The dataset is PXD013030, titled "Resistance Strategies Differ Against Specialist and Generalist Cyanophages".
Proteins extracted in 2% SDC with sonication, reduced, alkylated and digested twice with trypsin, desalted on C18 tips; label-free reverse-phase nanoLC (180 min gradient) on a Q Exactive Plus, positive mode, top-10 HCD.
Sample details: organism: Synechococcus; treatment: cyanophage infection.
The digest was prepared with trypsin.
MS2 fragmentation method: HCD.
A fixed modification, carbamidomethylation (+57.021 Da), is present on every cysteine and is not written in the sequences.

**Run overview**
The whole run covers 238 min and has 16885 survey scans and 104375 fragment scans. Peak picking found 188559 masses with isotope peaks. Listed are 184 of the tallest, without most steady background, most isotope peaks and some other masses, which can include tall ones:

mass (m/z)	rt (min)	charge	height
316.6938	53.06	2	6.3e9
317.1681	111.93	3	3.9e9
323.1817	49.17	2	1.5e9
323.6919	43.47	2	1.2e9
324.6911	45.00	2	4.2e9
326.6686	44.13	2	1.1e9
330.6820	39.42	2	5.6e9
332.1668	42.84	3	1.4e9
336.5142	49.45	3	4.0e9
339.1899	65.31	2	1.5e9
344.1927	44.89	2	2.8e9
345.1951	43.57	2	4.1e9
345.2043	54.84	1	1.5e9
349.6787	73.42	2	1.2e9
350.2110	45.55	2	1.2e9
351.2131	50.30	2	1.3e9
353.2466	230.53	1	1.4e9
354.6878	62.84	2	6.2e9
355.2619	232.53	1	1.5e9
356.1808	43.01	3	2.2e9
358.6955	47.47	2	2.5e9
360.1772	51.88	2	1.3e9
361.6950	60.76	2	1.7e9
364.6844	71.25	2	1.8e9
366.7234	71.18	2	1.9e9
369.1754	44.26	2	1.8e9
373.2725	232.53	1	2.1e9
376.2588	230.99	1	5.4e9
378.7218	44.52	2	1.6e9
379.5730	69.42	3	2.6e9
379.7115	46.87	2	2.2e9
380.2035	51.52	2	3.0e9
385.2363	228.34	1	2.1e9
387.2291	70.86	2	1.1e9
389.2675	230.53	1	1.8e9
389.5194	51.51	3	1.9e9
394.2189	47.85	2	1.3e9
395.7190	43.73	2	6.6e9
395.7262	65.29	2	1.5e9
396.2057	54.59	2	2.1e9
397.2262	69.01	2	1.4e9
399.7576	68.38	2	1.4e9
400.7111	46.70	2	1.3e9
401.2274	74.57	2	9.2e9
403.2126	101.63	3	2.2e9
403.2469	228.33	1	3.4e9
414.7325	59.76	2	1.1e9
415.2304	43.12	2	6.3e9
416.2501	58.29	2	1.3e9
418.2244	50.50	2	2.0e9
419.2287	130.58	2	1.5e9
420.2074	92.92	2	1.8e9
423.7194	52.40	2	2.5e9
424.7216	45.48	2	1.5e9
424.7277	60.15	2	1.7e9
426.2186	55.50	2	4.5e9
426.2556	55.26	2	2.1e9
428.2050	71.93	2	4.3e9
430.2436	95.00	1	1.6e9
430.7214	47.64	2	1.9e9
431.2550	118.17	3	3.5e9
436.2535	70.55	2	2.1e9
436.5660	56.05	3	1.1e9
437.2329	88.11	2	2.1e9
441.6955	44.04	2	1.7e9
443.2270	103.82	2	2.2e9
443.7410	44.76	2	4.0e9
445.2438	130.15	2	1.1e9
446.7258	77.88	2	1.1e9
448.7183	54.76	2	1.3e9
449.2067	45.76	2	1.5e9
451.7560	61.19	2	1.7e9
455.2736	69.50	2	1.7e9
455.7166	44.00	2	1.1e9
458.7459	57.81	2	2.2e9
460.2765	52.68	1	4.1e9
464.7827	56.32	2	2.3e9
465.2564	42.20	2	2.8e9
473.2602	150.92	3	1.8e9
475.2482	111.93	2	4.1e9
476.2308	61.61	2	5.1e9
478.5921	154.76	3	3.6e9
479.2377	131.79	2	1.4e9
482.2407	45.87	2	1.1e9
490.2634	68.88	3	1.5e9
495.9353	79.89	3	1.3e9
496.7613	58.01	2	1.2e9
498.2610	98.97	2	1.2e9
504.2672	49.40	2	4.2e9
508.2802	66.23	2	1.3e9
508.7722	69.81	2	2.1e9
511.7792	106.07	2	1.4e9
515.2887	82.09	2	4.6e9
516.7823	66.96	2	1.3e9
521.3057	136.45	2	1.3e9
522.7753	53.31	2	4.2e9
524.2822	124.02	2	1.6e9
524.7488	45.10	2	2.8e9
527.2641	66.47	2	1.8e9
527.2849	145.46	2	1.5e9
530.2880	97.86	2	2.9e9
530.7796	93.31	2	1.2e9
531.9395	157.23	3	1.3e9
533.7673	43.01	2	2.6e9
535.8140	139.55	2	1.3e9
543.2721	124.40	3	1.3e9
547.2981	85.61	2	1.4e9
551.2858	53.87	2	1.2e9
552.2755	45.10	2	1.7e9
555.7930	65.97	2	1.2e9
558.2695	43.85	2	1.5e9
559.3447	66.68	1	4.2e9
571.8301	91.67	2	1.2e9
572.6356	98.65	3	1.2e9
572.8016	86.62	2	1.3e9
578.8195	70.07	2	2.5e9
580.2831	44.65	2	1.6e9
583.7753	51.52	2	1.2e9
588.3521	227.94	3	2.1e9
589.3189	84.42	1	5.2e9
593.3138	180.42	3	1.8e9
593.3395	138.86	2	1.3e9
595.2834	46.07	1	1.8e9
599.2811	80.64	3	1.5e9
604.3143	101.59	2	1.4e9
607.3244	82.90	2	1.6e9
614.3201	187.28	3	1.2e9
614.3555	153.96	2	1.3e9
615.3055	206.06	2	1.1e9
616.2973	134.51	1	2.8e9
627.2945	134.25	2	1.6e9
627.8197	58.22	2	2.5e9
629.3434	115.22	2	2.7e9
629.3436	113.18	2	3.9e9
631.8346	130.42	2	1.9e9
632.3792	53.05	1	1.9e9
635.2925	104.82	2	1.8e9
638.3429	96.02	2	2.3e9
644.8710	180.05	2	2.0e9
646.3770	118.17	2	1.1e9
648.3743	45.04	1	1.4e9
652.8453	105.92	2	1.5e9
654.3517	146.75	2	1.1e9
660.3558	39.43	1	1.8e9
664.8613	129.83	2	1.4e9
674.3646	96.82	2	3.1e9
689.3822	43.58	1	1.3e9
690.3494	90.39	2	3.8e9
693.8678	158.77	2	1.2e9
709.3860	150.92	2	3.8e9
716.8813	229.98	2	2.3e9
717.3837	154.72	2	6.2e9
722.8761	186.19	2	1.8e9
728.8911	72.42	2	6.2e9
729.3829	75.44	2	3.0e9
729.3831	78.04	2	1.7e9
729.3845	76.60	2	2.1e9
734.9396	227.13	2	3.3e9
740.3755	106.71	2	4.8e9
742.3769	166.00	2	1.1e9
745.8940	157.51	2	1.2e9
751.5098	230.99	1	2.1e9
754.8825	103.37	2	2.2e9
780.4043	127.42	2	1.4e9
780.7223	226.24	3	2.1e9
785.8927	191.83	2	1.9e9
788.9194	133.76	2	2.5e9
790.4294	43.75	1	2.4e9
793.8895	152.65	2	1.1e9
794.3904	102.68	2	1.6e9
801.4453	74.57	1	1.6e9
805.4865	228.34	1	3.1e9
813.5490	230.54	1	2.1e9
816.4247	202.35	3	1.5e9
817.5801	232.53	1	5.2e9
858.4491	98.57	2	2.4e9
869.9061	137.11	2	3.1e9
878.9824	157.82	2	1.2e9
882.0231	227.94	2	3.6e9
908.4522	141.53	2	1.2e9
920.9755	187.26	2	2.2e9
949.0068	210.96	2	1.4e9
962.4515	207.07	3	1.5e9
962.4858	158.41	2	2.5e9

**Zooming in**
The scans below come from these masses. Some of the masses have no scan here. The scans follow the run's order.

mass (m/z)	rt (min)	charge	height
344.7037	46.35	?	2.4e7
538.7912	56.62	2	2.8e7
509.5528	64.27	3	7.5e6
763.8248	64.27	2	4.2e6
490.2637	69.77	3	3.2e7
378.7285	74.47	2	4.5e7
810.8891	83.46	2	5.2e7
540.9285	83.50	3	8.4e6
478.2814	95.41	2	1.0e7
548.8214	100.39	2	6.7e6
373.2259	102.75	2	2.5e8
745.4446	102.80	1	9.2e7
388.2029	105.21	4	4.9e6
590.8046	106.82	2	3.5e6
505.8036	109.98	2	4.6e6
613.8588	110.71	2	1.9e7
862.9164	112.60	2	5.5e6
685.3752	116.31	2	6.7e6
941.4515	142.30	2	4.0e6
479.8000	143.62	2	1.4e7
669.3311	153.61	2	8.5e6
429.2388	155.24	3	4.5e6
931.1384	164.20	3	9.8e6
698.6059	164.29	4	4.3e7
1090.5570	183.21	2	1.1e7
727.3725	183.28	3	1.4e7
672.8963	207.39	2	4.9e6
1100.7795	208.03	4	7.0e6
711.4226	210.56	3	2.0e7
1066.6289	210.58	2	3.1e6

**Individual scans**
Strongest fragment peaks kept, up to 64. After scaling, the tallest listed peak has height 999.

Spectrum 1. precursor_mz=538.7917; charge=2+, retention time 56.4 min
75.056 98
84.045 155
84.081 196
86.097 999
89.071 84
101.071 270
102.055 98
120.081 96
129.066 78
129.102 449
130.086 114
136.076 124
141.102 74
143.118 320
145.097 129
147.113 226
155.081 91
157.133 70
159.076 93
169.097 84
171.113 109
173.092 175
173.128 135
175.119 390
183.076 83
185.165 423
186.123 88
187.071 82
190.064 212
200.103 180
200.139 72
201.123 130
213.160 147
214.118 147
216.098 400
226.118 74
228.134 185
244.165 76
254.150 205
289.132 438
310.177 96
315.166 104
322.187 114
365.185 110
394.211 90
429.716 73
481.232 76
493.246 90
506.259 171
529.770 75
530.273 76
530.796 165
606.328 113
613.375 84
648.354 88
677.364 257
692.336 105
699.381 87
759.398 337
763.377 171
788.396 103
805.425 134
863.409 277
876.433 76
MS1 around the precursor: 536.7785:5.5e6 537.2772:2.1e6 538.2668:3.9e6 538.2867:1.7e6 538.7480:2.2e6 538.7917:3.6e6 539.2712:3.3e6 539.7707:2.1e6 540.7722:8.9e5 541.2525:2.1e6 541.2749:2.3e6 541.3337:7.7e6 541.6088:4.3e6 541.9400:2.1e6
Peptide: no reliable match

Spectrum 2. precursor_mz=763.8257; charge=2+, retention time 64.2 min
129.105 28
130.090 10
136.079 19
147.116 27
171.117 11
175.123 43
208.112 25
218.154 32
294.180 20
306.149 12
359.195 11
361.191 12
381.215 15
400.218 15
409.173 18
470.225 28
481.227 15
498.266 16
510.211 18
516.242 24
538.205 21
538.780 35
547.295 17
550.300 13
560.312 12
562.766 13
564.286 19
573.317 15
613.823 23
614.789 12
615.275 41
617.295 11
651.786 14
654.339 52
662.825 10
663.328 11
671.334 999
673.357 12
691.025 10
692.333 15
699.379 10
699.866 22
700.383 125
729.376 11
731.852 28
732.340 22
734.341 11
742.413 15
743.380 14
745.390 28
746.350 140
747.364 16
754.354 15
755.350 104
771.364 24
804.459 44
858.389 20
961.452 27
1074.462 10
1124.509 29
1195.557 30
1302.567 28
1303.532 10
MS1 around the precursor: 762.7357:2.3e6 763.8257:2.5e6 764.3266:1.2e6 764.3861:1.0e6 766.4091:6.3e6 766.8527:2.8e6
Peptide: (pyro)-QPPM(ox)SESPGTPEDR, probability 90%
Ions assigned:
* 306.15 = b3
* 516.24 = y4
* 617.30 = y5
* 771.36 = y7
* 858.39 = y8
* 1074.46 = y10

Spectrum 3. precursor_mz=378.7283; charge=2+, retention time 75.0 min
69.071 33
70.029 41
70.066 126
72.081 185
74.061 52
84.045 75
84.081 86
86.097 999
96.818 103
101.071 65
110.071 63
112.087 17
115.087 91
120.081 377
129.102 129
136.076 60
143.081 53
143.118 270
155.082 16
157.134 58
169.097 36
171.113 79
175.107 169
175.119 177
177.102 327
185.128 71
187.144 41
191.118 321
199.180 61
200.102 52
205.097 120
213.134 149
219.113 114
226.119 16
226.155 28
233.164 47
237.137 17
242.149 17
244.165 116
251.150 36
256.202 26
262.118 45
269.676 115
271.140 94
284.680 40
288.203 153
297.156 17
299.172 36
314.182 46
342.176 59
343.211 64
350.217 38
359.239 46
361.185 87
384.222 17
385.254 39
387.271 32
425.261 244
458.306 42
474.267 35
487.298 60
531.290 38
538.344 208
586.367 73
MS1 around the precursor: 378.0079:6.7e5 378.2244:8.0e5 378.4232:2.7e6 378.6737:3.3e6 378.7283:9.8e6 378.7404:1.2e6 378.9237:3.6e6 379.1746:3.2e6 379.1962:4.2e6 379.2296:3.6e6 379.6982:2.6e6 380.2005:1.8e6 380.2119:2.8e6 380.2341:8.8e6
Peptide: unknown

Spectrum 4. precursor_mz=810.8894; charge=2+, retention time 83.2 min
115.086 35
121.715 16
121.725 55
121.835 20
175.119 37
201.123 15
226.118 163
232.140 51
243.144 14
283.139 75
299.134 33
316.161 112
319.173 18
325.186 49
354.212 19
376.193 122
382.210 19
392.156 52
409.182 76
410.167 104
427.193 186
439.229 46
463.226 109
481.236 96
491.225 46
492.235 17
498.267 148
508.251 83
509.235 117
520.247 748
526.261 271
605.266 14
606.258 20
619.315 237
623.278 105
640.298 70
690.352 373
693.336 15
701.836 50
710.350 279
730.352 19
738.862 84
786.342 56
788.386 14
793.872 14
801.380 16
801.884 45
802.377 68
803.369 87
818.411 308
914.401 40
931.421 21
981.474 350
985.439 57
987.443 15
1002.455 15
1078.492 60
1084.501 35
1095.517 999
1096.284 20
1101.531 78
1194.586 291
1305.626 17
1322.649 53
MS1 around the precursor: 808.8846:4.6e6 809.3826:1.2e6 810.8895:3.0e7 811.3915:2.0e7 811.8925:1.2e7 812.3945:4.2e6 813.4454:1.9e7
Peptide: SGGPQVNYQAVGSGSGR, probability 99%
Ions assigned:
* 175.12 = y1
* 226.12 = internal PQ
* 232.14 = y2
* 283.14 = internal GPQ
* 299.13 = b4
* 319.17 = y3
* 325.19 = internal PQV
* 376.19 = y4
* 382.21 = internal GPQV
* 409.18 = b5-H2O
* 410.17 = b5-NH3
* 427.19 = b5
* 439.23 = internal PQVN
* 463.23 = y5
* 498.27 = a6
* 508.25 = b6-H2O
* 509.24 = b6-NH3
* 520.25 = y6
* 526.26 = b6
* 619.32 = y7
* 623.28 = b7-NH3
* 640.30 = b7
* 690.35 = y8
* 701.84 = y14-NH3^2+
* 710.35 = y14^2+
* 730.35 = y15-NH3^2+
* 738.86 = y15^2+
* 786.34 = b8-NH3
* 801.38 = y9-NH3
* 801.88 = p-H2O^2+
* 802.38 = p-NH3^2+
* 803.37 = b8
* 818.41 = y9
* 914.40 = b9-NH3
* 931.42 = b9
* 981.47 = y10
* 985.44 = b10-NH3
* 1002.46 = b10
* 1078.49 = y11-NH3
* 1084.50 = b11-NH3
* 1095.52 = y11
* 1101.53 = b11
* 1194.59 = y12
* 1305.63 = y13-NH3
* 1322.65 = y13

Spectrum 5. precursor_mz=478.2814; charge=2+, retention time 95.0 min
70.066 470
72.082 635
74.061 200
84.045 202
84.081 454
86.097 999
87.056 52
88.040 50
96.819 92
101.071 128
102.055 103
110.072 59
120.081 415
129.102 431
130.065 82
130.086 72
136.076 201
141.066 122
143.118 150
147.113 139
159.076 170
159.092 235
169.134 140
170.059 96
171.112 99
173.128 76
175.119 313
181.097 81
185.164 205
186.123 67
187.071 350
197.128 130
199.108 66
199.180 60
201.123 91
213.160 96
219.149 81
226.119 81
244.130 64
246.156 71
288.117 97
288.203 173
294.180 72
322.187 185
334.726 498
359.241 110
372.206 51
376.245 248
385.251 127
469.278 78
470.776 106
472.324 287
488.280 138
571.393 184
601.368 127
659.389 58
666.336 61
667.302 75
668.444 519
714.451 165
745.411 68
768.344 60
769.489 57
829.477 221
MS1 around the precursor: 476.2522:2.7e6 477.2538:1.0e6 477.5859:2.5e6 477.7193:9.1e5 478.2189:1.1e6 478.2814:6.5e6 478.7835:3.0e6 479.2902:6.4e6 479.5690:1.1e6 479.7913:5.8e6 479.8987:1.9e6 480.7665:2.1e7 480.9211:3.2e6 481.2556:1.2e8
Peptide: GETPVLLAR, probability 99%
Ions assigned:
* 70.07 = imm(P)
* 72.08 = imm(V)
* 74.06 = imm(T)
* 84.05 = imm(E-H2O)
* 86.10 = imm(L/I)
* 102.06 = imm(E)
* 159.08 = a2
* 169.13 = internal PV-CO
* 171.11 = internal TP-CO
* 175.12 = y1
* 181.10 = internal TP-H2O
* 185.16 = internal VL-CO
* 187.07 = b2
* 197.13 = internal PV
* 199.11 = internal TP
* 213.16 = internal VL
* 246.16 = y2
* 288.12 = b3
* 334.73 = y6^2+
* 359.24 = y3
* 376.25 = y7-H2O^2+
* 385.25 = y7^2+
* 469.28 = p-H2O^2+
* 472.32 = y4
* 571.39 = y5
* 668.44 = y6
* 769.49 = y7

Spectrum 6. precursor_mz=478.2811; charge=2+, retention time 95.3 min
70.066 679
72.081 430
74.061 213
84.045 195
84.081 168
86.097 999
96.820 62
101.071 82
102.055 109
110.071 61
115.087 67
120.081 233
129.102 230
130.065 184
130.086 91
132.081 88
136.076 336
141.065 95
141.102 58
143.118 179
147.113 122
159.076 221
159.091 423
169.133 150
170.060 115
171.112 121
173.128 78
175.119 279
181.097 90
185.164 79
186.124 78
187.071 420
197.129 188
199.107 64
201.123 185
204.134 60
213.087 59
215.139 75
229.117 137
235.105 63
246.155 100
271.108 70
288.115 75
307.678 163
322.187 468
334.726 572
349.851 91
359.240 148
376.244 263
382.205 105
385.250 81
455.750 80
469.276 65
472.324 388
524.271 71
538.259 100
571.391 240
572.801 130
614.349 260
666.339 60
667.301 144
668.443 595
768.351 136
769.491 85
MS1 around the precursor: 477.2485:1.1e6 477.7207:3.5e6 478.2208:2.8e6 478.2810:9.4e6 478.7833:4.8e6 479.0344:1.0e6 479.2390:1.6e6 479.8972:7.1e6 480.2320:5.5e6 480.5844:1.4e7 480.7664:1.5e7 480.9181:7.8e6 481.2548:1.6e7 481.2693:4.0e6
Same precursor as scan 5 and at about the same time. Shared peaks include scan 5's y2, y3, y4, y5, y6, y6^2+, y7 and y7^2+.
Peptide: GETPVLLAR, probability 99%
Ions assigned:
* 70.07 = imm(P)
* 72.08 = imm(V)
* 74.06 = imm(T)
* 84.05 = imm(E-H2O)
* 86.10 = imm(L/I)
* 102.06 = imm(E)
* 159.08 = a2
* 169.13 = internal PV-CO
* 171.11 = internal TP-CO
* 175.12 = y1
* 181.10 = internal TP-H2O
* 187.07 = b2
* 197.13 = internal PV
* 199.11 = internal TP
* 246.16 = y2
* 288.12 = b3
* 334.73 = y6^2+
* 359.24 = y3
* 376.24 = y7-H2O^2+
* 385.25 = y7^2+
* 469.28 = p-H2O^2+
* 472.32 = y4
* 571.39 = y5
* 668.44 = y6
* 769.49 = y7

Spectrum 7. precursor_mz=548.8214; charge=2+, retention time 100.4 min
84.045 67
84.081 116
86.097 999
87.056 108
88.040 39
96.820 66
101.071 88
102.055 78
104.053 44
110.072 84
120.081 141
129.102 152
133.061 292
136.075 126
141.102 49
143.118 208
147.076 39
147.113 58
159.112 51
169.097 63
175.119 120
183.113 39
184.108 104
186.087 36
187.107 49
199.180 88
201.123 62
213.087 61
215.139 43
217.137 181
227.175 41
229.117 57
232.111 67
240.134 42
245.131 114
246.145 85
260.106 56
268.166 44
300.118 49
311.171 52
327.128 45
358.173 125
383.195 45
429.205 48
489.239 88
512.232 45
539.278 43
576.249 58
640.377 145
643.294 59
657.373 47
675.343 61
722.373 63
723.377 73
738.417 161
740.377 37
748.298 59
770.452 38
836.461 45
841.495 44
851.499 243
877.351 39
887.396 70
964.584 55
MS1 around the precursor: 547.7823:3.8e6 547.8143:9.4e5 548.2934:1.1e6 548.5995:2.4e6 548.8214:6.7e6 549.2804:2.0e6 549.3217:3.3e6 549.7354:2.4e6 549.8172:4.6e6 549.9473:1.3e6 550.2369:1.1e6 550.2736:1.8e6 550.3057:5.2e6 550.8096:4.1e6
Peptide: KALPDGGVIIN, probability 50%
Ions assigned:
* 84.08 = imm(K-NH3)
* 86.10 = imm(L/I)
* 87.06 = imm(N)
* 88.04 = imm(D)
* 133.06 = y1
* 183.11 = b2-NH3
* 229.12 = y2-NH3
* 246.15 = y2
* 311.17 = b7-H2O^2+
* 327.13 = internal PDGG
* 383.20 = internal LPDG
* 738.42 = b8
* 851.50 = b9
* 964.58 = b10

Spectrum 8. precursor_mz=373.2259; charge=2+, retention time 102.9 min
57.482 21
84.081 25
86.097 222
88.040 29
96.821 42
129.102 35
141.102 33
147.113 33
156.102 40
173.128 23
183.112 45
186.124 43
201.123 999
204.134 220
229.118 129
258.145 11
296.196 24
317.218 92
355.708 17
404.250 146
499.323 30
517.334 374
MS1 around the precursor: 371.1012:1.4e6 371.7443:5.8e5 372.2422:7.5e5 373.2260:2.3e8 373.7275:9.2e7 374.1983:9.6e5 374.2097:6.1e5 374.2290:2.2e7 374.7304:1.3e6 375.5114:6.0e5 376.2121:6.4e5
Peptide: DILSIGK, probability 90%
Ions assigned:
* 84.08 = imm(K-NH3)
* 86.10 = imm(L/I)
* 88.04 = a1
* 129.10 = y1-H2O
* 147.11 = y1
* 186.12 = y2-H2O
* 201.12 = a2
* 204.13 = y2
* 229.12 = b2
* 258.15 = internal SIG
* 317.22 = y3
* 404.25 = y4
* 499.32 = y5-H2O
* 517.33 = y5

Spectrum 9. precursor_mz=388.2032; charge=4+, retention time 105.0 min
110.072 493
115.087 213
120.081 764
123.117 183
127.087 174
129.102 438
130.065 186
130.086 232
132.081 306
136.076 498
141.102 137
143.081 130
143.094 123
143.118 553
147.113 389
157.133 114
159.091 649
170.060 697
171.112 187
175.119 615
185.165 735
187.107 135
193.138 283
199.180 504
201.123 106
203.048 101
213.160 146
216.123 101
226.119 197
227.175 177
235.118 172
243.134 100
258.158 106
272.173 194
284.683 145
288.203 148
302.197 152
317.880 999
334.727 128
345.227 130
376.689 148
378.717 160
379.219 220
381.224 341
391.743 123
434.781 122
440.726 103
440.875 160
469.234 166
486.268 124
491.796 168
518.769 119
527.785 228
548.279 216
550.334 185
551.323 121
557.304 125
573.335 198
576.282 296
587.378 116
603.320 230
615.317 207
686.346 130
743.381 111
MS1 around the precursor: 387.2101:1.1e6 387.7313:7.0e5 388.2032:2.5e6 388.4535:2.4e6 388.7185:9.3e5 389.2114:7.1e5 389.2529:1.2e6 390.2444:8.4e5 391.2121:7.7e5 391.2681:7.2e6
Peptide: VIWDVGHQAYPHK, probability 99%
Ions assigned:
* 110.07 = imm(H)
* 129.10 = y1-H2O
* 130.09 = y1-NH3
* 136.08 = imm(Y)
* 147.11 = y1
* 159.09 = imm(W)
* 185.17 = a2
* 213.16 = b2
* 381.22 = y3
* 440.73 = y7^2+
* 469.23 = y8^2+
* 518.77 = y9^2+
* 576.28 = y10^2+
* 743.38 = y6

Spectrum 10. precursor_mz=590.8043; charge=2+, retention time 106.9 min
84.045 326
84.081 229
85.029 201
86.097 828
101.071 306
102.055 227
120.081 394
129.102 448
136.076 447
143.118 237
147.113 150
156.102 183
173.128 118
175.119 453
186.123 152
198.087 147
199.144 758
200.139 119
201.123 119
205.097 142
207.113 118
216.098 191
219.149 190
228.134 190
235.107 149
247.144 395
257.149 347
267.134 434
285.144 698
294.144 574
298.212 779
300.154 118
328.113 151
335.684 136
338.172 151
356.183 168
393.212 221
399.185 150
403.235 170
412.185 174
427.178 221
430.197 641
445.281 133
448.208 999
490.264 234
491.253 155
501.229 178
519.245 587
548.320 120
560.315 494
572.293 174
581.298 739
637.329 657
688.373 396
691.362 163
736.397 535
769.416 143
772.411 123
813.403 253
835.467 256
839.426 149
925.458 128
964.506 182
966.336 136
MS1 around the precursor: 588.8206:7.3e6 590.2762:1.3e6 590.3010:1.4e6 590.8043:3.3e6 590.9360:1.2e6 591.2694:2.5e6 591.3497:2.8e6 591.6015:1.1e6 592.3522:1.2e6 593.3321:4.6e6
Peptide: QSEVVFSVER at M+1, probability 99%
Ions assigned:
* 84.05 = imm(E-H2O)
* 101.07 = a1
* 102.06 = imm(E)
* 120.08 = imm(F)
* 175.12 = y1
* 198.09 = b2-H2O
* 216.10 = b2
* 328.11 = b3-NH3
* 427.18 = b4-NH3
* 490.26 = y4
* 581.30 = p-H2O^2+
* 637.33 = y5
* 736.40 = y6
* 835.47 = y7
* 964.51 = y8

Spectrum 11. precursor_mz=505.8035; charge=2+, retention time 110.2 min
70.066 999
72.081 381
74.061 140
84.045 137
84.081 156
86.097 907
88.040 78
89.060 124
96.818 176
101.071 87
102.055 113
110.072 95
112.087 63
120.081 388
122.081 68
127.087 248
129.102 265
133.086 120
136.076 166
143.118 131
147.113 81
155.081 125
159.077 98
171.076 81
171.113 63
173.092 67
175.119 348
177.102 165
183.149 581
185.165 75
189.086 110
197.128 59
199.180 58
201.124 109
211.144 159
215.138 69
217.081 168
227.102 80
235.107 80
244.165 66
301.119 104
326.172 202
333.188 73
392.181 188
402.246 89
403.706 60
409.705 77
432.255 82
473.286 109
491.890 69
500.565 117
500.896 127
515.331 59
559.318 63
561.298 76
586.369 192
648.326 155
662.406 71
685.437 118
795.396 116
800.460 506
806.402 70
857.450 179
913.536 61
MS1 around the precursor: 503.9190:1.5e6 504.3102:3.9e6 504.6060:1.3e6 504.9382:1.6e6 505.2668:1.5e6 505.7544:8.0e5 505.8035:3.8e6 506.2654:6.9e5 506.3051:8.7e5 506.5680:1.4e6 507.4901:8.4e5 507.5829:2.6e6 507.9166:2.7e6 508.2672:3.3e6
Peptide: PIDVLVQAR, probability 99%
Ions assigned:
* 70.07 = imm(P)
* 72.08 = imm(V)
* 84.05 = imm(Q-NH3)
* 86.10 = imm(L/I)
* 88.04 = imm(D)
* 101.07 = imm(Q)
* 112.09 = imm(R-NH3)
* 175.12 = y1
* 183.15 = a2
* 211.14 = b2
* 326.17 = b3
* 473.29 = y4
* 586.37 = y5
* 685.44 = y6
* 800.46 = y7

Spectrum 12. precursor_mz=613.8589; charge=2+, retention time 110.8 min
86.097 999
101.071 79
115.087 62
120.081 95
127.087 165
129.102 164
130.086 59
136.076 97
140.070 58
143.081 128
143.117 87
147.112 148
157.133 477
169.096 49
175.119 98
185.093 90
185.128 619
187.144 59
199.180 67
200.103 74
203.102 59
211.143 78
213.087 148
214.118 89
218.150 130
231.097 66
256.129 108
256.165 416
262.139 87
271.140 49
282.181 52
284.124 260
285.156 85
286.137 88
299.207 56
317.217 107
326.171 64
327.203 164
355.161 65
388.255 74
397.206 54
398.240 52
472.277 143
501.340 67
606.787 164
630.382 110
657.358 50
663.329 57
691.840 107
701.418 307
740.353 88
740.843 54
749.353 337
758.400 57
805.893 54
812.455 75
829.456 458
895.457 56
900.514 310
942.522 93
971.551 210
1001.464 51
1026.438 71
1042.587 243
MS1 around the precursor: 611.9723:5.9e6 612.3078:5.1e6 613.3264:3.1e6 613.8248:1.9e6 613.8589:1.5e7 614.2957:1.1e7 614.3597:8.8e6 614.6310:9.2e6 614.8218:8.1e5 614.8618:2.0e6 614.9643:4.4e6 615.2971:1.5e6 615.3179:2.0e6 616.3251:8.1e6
Peptide: ALAAAQAELAVAK, probability 99%
Ions assigned:
* 86.10 = imm(L/I)
* 101.07 = imm(Q)
* 115.09 = internal AA-CO
* 129.10 = y1-H2O
* 130.09 = y1-NH3
* 143.08 = internal AA
* 147.11 = y1
* 157.13 = a2
* 185.13 = b2
* 200.10 = internal AQ
* 214.12 = internal AAA
* 218.15 = y2
* 256.17 = b3
* 271.14 = internal AAQ
* 299.21 = y3-H2O
* 317.22 = y3
* 327.20 = b4
* 388.26 = y4
* 398.24 = b5
* 501.34 = y5
* 630.38 = y6
* 701.42 = y7
* 812.46 = y8-NH3
* 900.51 = y9
* 971.55 = y10
* 1042.59 = y11

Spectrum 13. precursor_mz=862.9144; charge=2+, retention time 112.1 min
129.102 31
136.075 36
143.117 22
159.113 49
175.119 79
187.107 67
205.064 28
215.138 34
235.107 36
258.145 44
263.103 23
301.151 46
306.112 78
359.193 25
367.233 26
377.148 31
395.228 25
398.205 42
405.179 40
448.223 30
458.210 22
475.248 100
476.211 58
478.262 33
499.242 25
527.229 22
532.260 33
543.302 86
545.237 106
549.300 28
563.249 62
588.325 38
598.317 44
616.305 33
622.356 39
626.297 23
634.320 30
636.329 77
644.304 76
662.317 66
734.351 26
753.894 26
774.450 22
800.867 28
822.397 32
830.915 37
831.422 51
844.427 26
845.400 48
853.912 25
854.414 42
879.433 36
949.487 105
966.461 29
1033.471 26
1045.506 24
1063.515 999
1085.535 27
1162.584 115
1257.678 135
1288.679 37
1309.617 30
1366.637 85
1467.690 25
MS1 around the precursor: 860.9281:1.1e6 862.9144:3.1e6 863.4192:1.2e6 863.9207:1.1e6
Peptide: SVATGM(ox)VPSGWSATTTR, probability 99%
Ions assigned:
* 159.11 = a2
* 175.12 = y1
* 187.11 = b2
* 205.06 = internal GM(ox)
* 258.15 = b3
* 306.11 = internal TGM(ox)
* 359.19 = b4
* 377.15 = internal ATGM(ox)
* 398.21 = b5-H2O
* 405.18 = internal TGM(ox)V
* 478.26 = y4
* 532.26 = y10^2+
* 545.24 = b6-H2O
* 549.30 = y5
* 563.25 = b6
* 598.32 = b7-CH4SO
* 634.32 = a7
* 636.33 = y6
* 644.30 = b7-H2O
* 662.32 = b7
* 734.35 = y14^2+
* 830.92 = p-CH4SO^2+
* 831.42 = p-CH4SO^2+ isotope
* 853.91 = p-H2O^2+
* 854.41 = p-NH3^2+
* 879.43 = y8
* 966.46 = y9
* 1045.51 = y10-H2O
* 1063.52 = y10
* 1162.58 = y11
* 1309.62 = y12
* 1366.64 = y13
* 1467.69 = y14

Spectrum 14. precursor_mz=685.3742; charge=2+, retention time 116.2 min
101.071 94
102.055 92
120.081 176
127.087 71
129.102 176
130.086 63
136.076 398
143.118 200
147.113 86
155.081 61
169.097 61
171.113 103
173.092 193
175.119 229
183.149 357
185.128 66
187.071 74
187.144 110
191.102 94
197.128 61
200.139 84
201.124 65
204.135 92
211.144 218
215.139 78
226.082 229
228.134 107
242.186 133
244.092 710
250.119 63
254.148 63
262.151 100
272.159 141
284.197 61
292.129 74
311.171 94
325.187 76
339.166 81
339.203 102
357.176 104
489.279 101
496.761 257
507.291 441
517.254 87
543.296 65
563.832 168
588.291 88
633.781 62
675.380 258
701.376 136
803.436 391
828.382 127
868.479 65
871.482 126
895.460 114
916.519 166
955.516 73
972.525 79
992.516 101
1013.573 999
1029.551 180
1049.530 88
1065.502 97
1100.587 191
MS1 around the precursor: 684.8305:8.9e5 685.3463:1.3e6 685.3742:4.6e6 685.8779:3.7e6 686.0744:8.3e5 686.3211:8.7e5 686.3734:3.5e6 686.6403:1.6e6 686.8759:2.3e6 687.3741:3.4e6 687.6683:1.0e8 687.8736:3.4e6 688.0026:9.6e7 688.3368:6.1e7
Peptide: ENLPIQSVQVSR, probability 99%
Ions assigned:
* 101.07 = imm(Q)
* 102.06 = a1
* 175.12 = y1
* 183.15 = internal LP-CO
* 200.14 = internal NL-CO
* 211.14 = internal LP
* 226.08 = b2-H2O
* 228.13 = internal NL
* 244.09 = b2
* 262.15 = y2
* 325.19 = internal NLP
* 339.17 = b3-H2O
* 339.20 = internal PIQ
* 357.18 = b3
* 489.28 = y4
* 507.29 = y9^2+
* 563.83 = y10^2+
* 675.38 = y6
* 803.44 = y7
* 916.52 = y8
* 1013.57 = y9

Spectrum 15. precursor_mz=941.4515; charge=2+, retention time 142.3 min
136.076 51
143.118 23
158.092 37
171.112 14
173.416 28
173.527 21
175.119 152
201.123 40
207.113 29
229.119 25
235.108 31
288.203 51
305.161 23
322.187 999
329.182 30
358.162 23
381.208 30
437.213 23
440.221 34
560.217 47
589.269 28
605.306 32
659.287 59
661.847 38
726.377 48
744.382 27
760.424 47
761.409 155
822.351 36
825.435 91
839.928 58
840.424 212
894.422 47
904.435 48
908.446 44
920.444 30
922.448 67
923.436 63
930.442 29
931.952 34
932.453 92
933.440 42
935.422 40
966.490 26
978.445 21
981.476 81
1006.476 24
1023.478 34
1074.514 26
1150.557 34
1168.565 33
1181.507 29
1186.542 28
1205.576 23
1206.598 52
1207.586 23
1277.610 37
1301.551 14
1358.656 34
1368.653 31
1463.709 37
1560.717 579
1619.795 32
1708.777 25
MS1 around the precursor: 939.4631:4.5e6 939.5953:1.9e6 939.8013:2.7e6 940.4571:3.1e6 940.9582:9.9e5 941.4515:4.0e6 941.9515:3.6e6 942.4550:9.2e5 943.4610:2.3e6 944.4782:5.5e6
Peptide: no peptide assigned

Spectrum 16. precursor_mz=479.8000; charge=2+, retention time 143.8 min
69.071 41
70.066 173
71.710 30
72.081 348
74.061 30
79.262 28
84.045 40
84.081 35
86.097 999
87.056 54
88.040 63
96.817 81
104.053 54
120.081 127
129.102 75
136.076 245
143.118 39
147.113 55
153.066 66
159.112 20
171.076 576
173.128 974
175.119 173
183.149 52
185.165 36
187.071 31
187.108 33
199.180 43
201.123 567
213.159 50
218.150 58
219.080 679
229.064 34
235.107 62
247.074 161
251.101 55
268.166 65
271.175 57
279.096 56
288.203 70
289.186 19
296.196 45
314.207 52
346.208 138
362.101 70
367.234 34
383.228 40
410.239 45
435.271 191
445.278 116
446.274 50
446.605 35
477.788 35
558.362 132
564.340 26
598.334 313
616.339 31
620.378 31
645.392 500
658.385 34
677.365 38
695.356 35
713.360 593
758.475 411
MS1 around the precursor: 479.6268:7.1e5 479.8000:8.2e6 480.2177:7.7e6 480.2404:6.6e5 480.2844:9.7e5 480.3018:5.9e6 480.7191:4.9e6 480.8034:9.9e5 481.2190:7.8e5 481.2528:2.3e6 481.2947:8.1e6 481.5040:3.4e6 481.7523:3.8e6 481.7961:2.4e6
Peptide: SLISLVGAAK, probability 99%
Ions assigned:
* 72.08 = imm(V)
* 84.08 = imm(K-NH3)
* 86.10 = imm(L/I)
* 129.10 = y1-H2O
* 147.11 = y1
* 173.13 = a2
* 185.17 = internal LV-CO
* 201.12 = b2
* 213.16 = internal LV
* 218.15 = y2
* 271.18 = y3-H2O
* 289.19 = y3
* 296.20 = b3-H2O
* 314.21 = b3
* 346.21 = y4
* 383.23 = b4-H2O
* 445.28 = y5
* 558.36 = y6
* 645.39 = y7
* 758.48 = y8
Likely co-fragmented peptide: DMDYFLR, 2+, precursor 480.22. Ions: y1 175.12, b2 247.07, y2 288.20, b3 362.10, y3 435.27, y4 598.33, y5 713.36

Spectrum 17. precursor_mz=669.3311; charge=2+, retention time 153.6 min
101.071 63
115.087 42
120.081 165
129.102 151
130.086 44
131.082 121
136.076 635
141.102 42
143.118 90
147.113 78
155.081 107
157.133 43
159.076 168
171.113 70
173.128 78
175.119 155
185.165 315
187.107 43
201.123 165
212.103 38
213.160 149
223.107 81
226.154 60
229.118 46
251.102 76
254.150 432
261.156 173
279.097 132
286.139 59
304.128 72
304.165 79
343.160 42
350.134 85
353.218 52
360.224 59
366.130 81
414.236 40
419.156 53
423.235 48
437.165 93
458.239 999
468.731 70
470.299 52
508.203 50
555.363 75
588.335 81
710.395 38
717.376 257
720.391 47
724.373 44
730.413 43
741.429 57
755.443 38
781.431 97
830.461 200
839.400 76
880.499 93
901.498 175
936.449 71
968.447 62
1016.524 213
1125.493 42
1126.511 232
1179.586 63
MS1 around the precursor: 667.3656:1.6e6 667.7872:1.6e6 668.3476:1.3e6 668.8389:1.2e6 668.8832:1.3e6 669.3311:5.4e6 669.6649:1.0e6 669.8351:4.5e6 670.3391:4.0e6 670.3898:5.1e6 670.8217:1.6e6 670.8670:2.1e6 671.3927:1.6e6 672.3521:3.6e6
Peptide: ASYDAIES(fo)LVNK, probability 90%
Ions assigned:
* 129.10 = y1-H2O
* 130.09 = y1-NH3
* 131.08 = a2
* 136.08 = imm(Y)
* 147.11 = y1
* 159.08 = b2
* 261.16 = y2
* 304.13 = b3-H2O
* 350.13 = internal YDA
* 360.22 = y3
* 366.13 = internal SYD
* 419.16 = b4-H2O
* 437.17 = b4
* 508.20 = b5
* 588.34 = y5
* 717.38 = y6
* 830.46 = y7
* 901.50 = y8
* 1016.52 = y9
* 1179.59 = y10

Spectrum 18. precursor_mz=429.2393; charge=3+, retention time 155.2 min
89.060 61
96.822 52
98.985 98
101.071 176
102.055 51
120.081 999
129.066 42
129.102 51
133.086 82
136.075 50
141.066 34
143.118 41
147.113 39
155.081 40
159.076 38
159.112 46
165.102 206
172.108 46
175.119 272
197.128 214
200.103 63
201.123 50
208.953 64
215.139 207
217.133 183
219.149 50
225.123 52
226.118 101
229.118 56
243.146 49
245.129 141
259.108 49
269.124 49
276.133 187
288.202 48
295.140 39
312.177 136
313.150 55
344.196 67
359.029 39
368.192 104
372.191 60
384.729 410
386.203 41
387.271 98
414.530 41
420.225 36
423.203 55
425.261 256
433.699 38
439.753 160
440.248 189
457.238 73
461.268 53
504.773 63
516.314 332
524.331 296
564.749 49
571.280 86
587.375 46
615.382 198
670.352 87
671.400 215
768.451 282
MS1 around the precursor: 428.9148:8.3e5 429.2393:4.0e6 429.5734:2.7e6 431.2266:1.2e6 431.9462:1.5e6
Peptide: ELFQPFVIHR, probability 99%
Ions assigned:
* 101.07 = imm(Q)
* 102.06 = a1
* 120.08 = imm(F)
* 175.12 = y1
* 215.14 = a2
* 217.13 = internal PF-CO
* 225.12 = b2-H2O
* 226.12 = internal QP
* 245.13 = internal PF
* 276.13 = internal FQ
* 312.18 = y2
* 344.20 = internal PFV
* 372.19 = b3-H2O
* 384.73 = y6^2+
* 425.26 = y3
* 440.25 = y7-NH3^2+
* 524.33 = y4
* 671.40 = y5
* 768.45 = y6

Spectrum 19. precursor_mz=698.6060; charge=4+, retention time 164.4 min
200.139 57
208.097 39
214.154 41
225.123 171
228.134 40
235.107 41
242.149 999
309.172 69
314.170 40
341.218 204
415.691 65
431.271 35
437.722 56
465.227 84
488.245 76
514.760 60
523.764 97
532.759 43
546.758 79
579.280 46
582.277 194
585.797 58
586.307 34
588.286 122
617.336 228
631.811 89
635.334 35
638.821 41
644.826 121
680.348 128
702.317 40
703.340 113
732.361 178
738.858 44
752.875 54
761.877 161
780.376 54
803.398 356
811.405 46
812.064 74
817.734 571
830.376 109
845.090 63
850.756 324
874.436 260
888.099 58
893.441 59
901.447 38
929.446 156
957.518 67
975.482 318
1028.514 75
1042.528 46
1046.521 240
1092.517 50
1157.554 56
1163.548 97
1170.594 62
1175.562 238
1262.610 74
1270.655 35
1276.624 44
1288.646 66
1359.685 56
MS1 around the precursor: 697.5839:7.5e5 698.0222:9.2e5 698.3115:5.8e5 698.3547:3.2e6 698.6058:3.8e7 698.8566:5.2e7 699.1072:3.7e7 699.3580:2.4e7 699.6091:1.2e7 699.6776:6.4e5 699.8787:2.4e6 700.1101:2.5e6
Peptide: IQVPFRDGEQVYAIEATAADGEQKR, probability 99%
Ions assigned:
* 200.14 = internal QV-CO
* 214.15 = a2
* 225.12 = b2-NH3
* 228.13 = internal QV
* 235.11 = internal YA
* 242.15 = b2
* 309.17 = y5^2+
* 314.17 = internal AIE
* 341.22 = b3
* 431.27 = y3
* 437.72 = y8^2+
* 488.25 = y9^2+
* 514.76 = y10-H2O^2+
* 523.76 = y10^2+
* 579.28 = y11-H2O^2+
* 585.80 = b10^2+
* 588.29 = y11^2+
* 617.34 = y5
* 635.33 = b11^2+
* 644.83 = y12^2+
* 680.35 = y13^2+
* 702.32 = internal PFRDGE
* 732.36 = y6
* 752.88 = y14-H2O^2+
* 761.88 = y14^2+
* 803.40 = y7
* 811.41 = y15^2+
* 817.73 = y22^3+
* 850.76 = y23^3+
* 874.44 = y8
* 893.44 = y24^3+
* 975.48 = y9
* 1028.51 = y10-H2O
* 1042.53 = b9
* 1046.52 = y10
* 1157.55 = y11-H2O
* 1170.59 = b10
* 1175.56 = y11
* 1288.65 = y12
* 1359.69 = y13

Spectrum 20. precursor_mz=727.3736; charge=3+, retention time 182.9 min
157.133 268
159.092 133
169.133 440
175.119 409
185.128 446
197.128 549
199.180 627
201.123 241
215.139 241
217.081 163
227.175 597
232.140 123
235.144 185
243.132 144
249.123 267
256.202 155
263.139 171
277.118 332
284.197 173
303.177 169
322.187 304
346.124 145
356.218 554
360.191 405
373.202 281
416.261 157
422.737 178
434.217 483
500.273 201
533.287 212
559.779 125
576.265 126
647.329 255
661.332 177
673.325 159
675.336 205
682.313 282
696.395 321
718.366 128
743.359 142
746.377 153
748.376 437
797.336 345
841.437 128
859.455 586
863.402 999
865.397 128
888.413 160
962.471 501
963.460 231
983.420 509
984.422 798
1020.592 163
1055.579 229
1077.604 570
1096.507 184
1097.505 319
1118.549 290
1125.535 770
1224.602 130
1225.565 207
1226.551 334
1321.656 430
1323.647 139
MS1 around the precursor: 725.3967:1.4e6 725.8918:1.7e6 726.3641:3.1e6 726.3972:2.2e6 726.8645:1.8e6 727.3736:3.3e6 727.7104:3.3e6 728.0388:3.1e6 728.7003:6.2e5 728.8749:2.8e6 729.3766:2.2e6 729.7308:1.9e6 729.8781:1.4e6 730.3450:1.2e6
Peptide: IAVTDPVYPVYVDTNVMAGR, probability 99%
Ions assigned:
* 157.13 = a2
* 175.12 = y1
* 185.13 = b2
* 232.14 = y2
* 256.20 = a3
* 284.20 = b3
* 303.18 = y3
* 360.19 = internal PVY
* 434.22 = y4
* 500.27 = b5
* 533.29 = y5
* 647.33 = y6
* 661.33 = y12^2+
* 675.34 = internal PVYVDT
* 696.40 = b7
* 748.38 = y7
* 841.44 = b8-H2O
* 859.46 = b8
* 863.40 = y8
* 962.47 = y9
* 1055.58 = b10
* 1125.54 = y10
* 1224.60 = y11
* 1321.66 = y12

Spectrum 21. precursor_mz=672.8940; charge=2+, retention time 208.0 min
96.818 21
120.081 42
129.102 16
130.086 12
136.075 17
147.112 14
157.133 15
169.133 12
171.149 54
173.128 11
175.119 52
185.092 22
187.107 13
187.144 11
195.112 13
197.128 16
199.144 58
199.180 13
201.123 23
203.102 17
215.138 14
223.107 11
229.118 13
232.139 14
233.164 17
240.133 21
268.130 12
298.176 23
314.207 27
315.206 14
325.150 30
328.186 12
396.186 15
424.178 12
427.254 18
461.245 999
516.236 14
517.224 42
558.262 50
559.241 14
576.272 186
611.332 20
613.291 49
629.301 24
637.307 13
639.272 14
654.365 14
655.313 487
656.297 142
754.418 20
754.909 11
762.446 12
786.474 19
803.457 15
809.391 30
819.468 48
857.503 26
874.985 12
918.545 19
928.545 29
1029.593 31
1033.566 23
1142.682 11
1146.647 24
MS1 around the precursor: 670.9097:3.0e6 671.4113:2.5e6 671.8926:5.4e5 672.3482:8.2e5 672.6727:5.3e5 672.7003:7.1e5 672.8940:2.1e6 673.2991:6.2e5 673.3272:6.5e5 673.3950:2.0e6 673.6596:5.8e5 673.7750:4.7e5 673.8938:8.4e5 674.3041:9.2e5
Peptide: TTLTAAIT(fo)NVLAK, probability 35%
Ions assigned:
* 129.10 = y1-H2O
* 130.09 = y1-NH3
* 147.11 = y1
* 185.09 = b2-H2O
* 201.12 = y2-NH3
* 203.10 = b2
* 298.18 = b3-H2O
* 314.21 = y3-NH3
* 786.47 = y7
* 857.50 = y8
* 928.55 = y9
* 1029.59 = y10
* 1142.68 = y11

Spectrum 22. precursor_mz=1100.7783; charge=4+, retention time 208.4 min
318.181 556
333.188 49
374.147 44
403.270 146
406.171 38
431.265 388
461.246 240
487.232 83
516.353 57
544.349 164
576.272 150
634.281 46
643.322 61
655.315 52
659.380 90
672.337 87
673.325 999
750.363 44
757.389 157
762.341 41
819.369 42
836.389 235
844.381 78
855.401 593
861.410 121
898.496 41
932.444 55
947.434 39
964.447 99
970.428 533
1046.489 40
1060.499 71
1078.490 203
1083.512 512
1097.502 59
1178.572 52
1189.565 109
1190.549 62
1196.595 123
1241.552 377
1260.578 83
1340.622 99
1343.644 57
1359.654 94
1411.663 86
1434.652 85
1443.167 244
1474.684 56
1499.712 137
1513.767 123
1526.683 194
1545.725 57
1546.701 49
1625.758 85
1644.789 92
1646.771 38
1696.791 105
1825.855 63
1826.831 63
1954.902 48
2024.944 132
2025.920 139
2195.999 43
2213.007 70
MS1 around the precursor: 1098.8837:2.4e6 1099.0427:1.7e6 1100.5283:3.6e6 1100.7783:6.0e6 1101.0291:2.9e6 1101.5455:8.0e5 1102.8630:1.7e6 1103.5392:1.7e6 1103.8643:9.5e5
Peptide: no peptide assigned

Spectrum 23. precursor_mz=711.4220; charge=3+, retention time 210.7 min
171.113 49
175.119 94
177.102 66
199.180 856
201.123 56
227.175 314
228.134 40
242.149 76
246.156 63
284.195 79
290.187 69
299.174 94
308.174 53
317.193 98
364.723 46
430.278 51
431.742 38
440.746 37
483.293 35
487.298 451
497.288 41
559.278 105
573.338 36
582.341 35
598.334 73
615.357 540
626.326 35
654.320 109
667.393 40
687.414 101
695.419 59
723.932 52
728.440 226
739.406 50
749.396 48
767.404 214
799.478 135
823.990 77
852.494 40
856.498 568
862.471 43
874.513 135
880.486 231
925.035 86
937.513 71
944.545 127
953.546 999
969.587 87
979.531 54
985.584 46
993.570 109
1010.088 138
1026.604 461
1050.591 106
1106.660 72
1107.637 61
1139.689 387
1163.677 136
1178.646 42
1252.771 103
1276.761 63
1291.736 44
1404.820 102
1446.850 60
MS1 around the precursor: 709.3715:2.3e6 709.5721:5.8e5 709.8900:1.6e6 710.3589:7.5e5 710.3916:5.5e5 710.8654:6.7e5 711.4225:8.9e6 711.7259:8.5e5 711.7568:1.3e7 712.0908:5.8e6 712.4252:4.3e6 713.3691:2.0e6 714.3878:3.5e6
Peptide: LLGTTSLGHIIGIGAIQGLAAR, probability 99%
Ions assigned:
* 171.11 = internal LG
* 175.12 = y1
* 199.18 = a2
* 201.12 = internal SL
* 227.18 = b2
* 228.13 = internal GIG
* 242.15 = internal IQ
* 246.16 = y2
* 284.20 = b3
* 317.19 = y3
* 364.72 = y7^2+
* 430.28 = y4
* 431.74 = b9-H2O^2+
* 440.75 = b9^2+
* 487.30 = y5
* 497.29 = b10^2+
* 573.34 = b12-H2O^2+
* 582.34 = b12^2+
* 598.33 = y6-NH3
* 615.36 = y6
* 667.39 = b14^2+
* 695.42 = y14^2+
* 723.93 = y15^2+
* 728.44 = y7
* 799.48 = y8
* 823.99 = y17^2+
* 852.49 = a9
* 856.50 = y9
* 862.47 = b9-H2O
* 874.51 = y18^2+
* 880.49 = b9
* 925.04 = y19^2+
* 944.55 = y20-H2O^2+
* 953.55 = y20^2+
* 969.59 = y10
* 993.57 = b10
* 1010.09 = y21^2+
* 1026.60 = y11
* 1106.66 = b11
* 1139.69 = y12
* 1163.68 = b12
* 1252.77 = y13
* 1276.76 = b13
* 1404.82 = b15
* 1446.85 = y15

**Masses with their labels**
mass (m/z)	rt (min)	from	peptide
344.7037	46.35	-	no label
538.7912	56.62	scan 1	no label
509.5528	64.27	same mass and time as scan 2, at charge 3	(pyro)-QPPM(ox)SESPGTPEDR
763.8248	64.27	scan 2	(pyro)-QPPM(ox)SESPGTPEDR
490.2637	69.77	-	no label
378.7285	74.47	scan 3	no label
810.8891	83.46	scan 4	SGGPQVNYQAVGSGSGR
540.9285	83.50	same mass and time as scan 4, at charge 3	SGGPQVNYQAVGSGSGR
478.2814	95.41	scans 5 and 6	GETPVLLAR
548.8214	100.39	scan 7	KALPDGGVIIN (only a guess)
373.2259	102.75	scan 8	DILSIGK
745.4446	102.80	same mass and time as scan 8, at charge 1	DILSIGK
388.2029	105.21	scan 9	VIWDVGHQAYPHK
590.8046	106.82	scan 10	QSEVVFSVER at M+1
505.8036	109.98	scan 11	PIDVLVQAR
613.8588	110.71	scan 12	ALAAAQAELAVAK
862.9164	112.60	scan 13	SVATGM(ox)VPSGWSATTTR
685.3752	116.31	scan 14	ENLPIQSVQVSR
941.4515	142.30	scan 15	no label
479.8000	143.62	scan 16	SLISLVGAAK
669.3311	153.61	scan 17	ASYDAIES(fo)LVNK
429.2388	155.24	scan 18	ELFQPFVIHR
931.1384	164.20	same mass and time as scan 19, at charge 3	IQVPFRDGEQVYAIEATAADGEQKR
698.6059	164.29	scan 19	IQVPFRDGEQVYAIEATAADGEQKR
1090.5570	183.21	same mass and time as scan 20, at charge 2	IAVTDPVYPVYVDTNVMAGR
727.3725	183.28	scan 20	IAVTDPVYPVYVDTNVMAGR
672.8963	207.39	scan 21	TTLTAAIT(fo)NVLAK (only a guess)
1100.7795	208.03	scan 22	no label
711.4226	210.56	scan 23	LLGTTSLGHIIGIGAIQGLAAR
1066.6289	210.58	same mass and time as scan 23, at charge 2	LLGTTSLGHIIGIGAIQGLAAR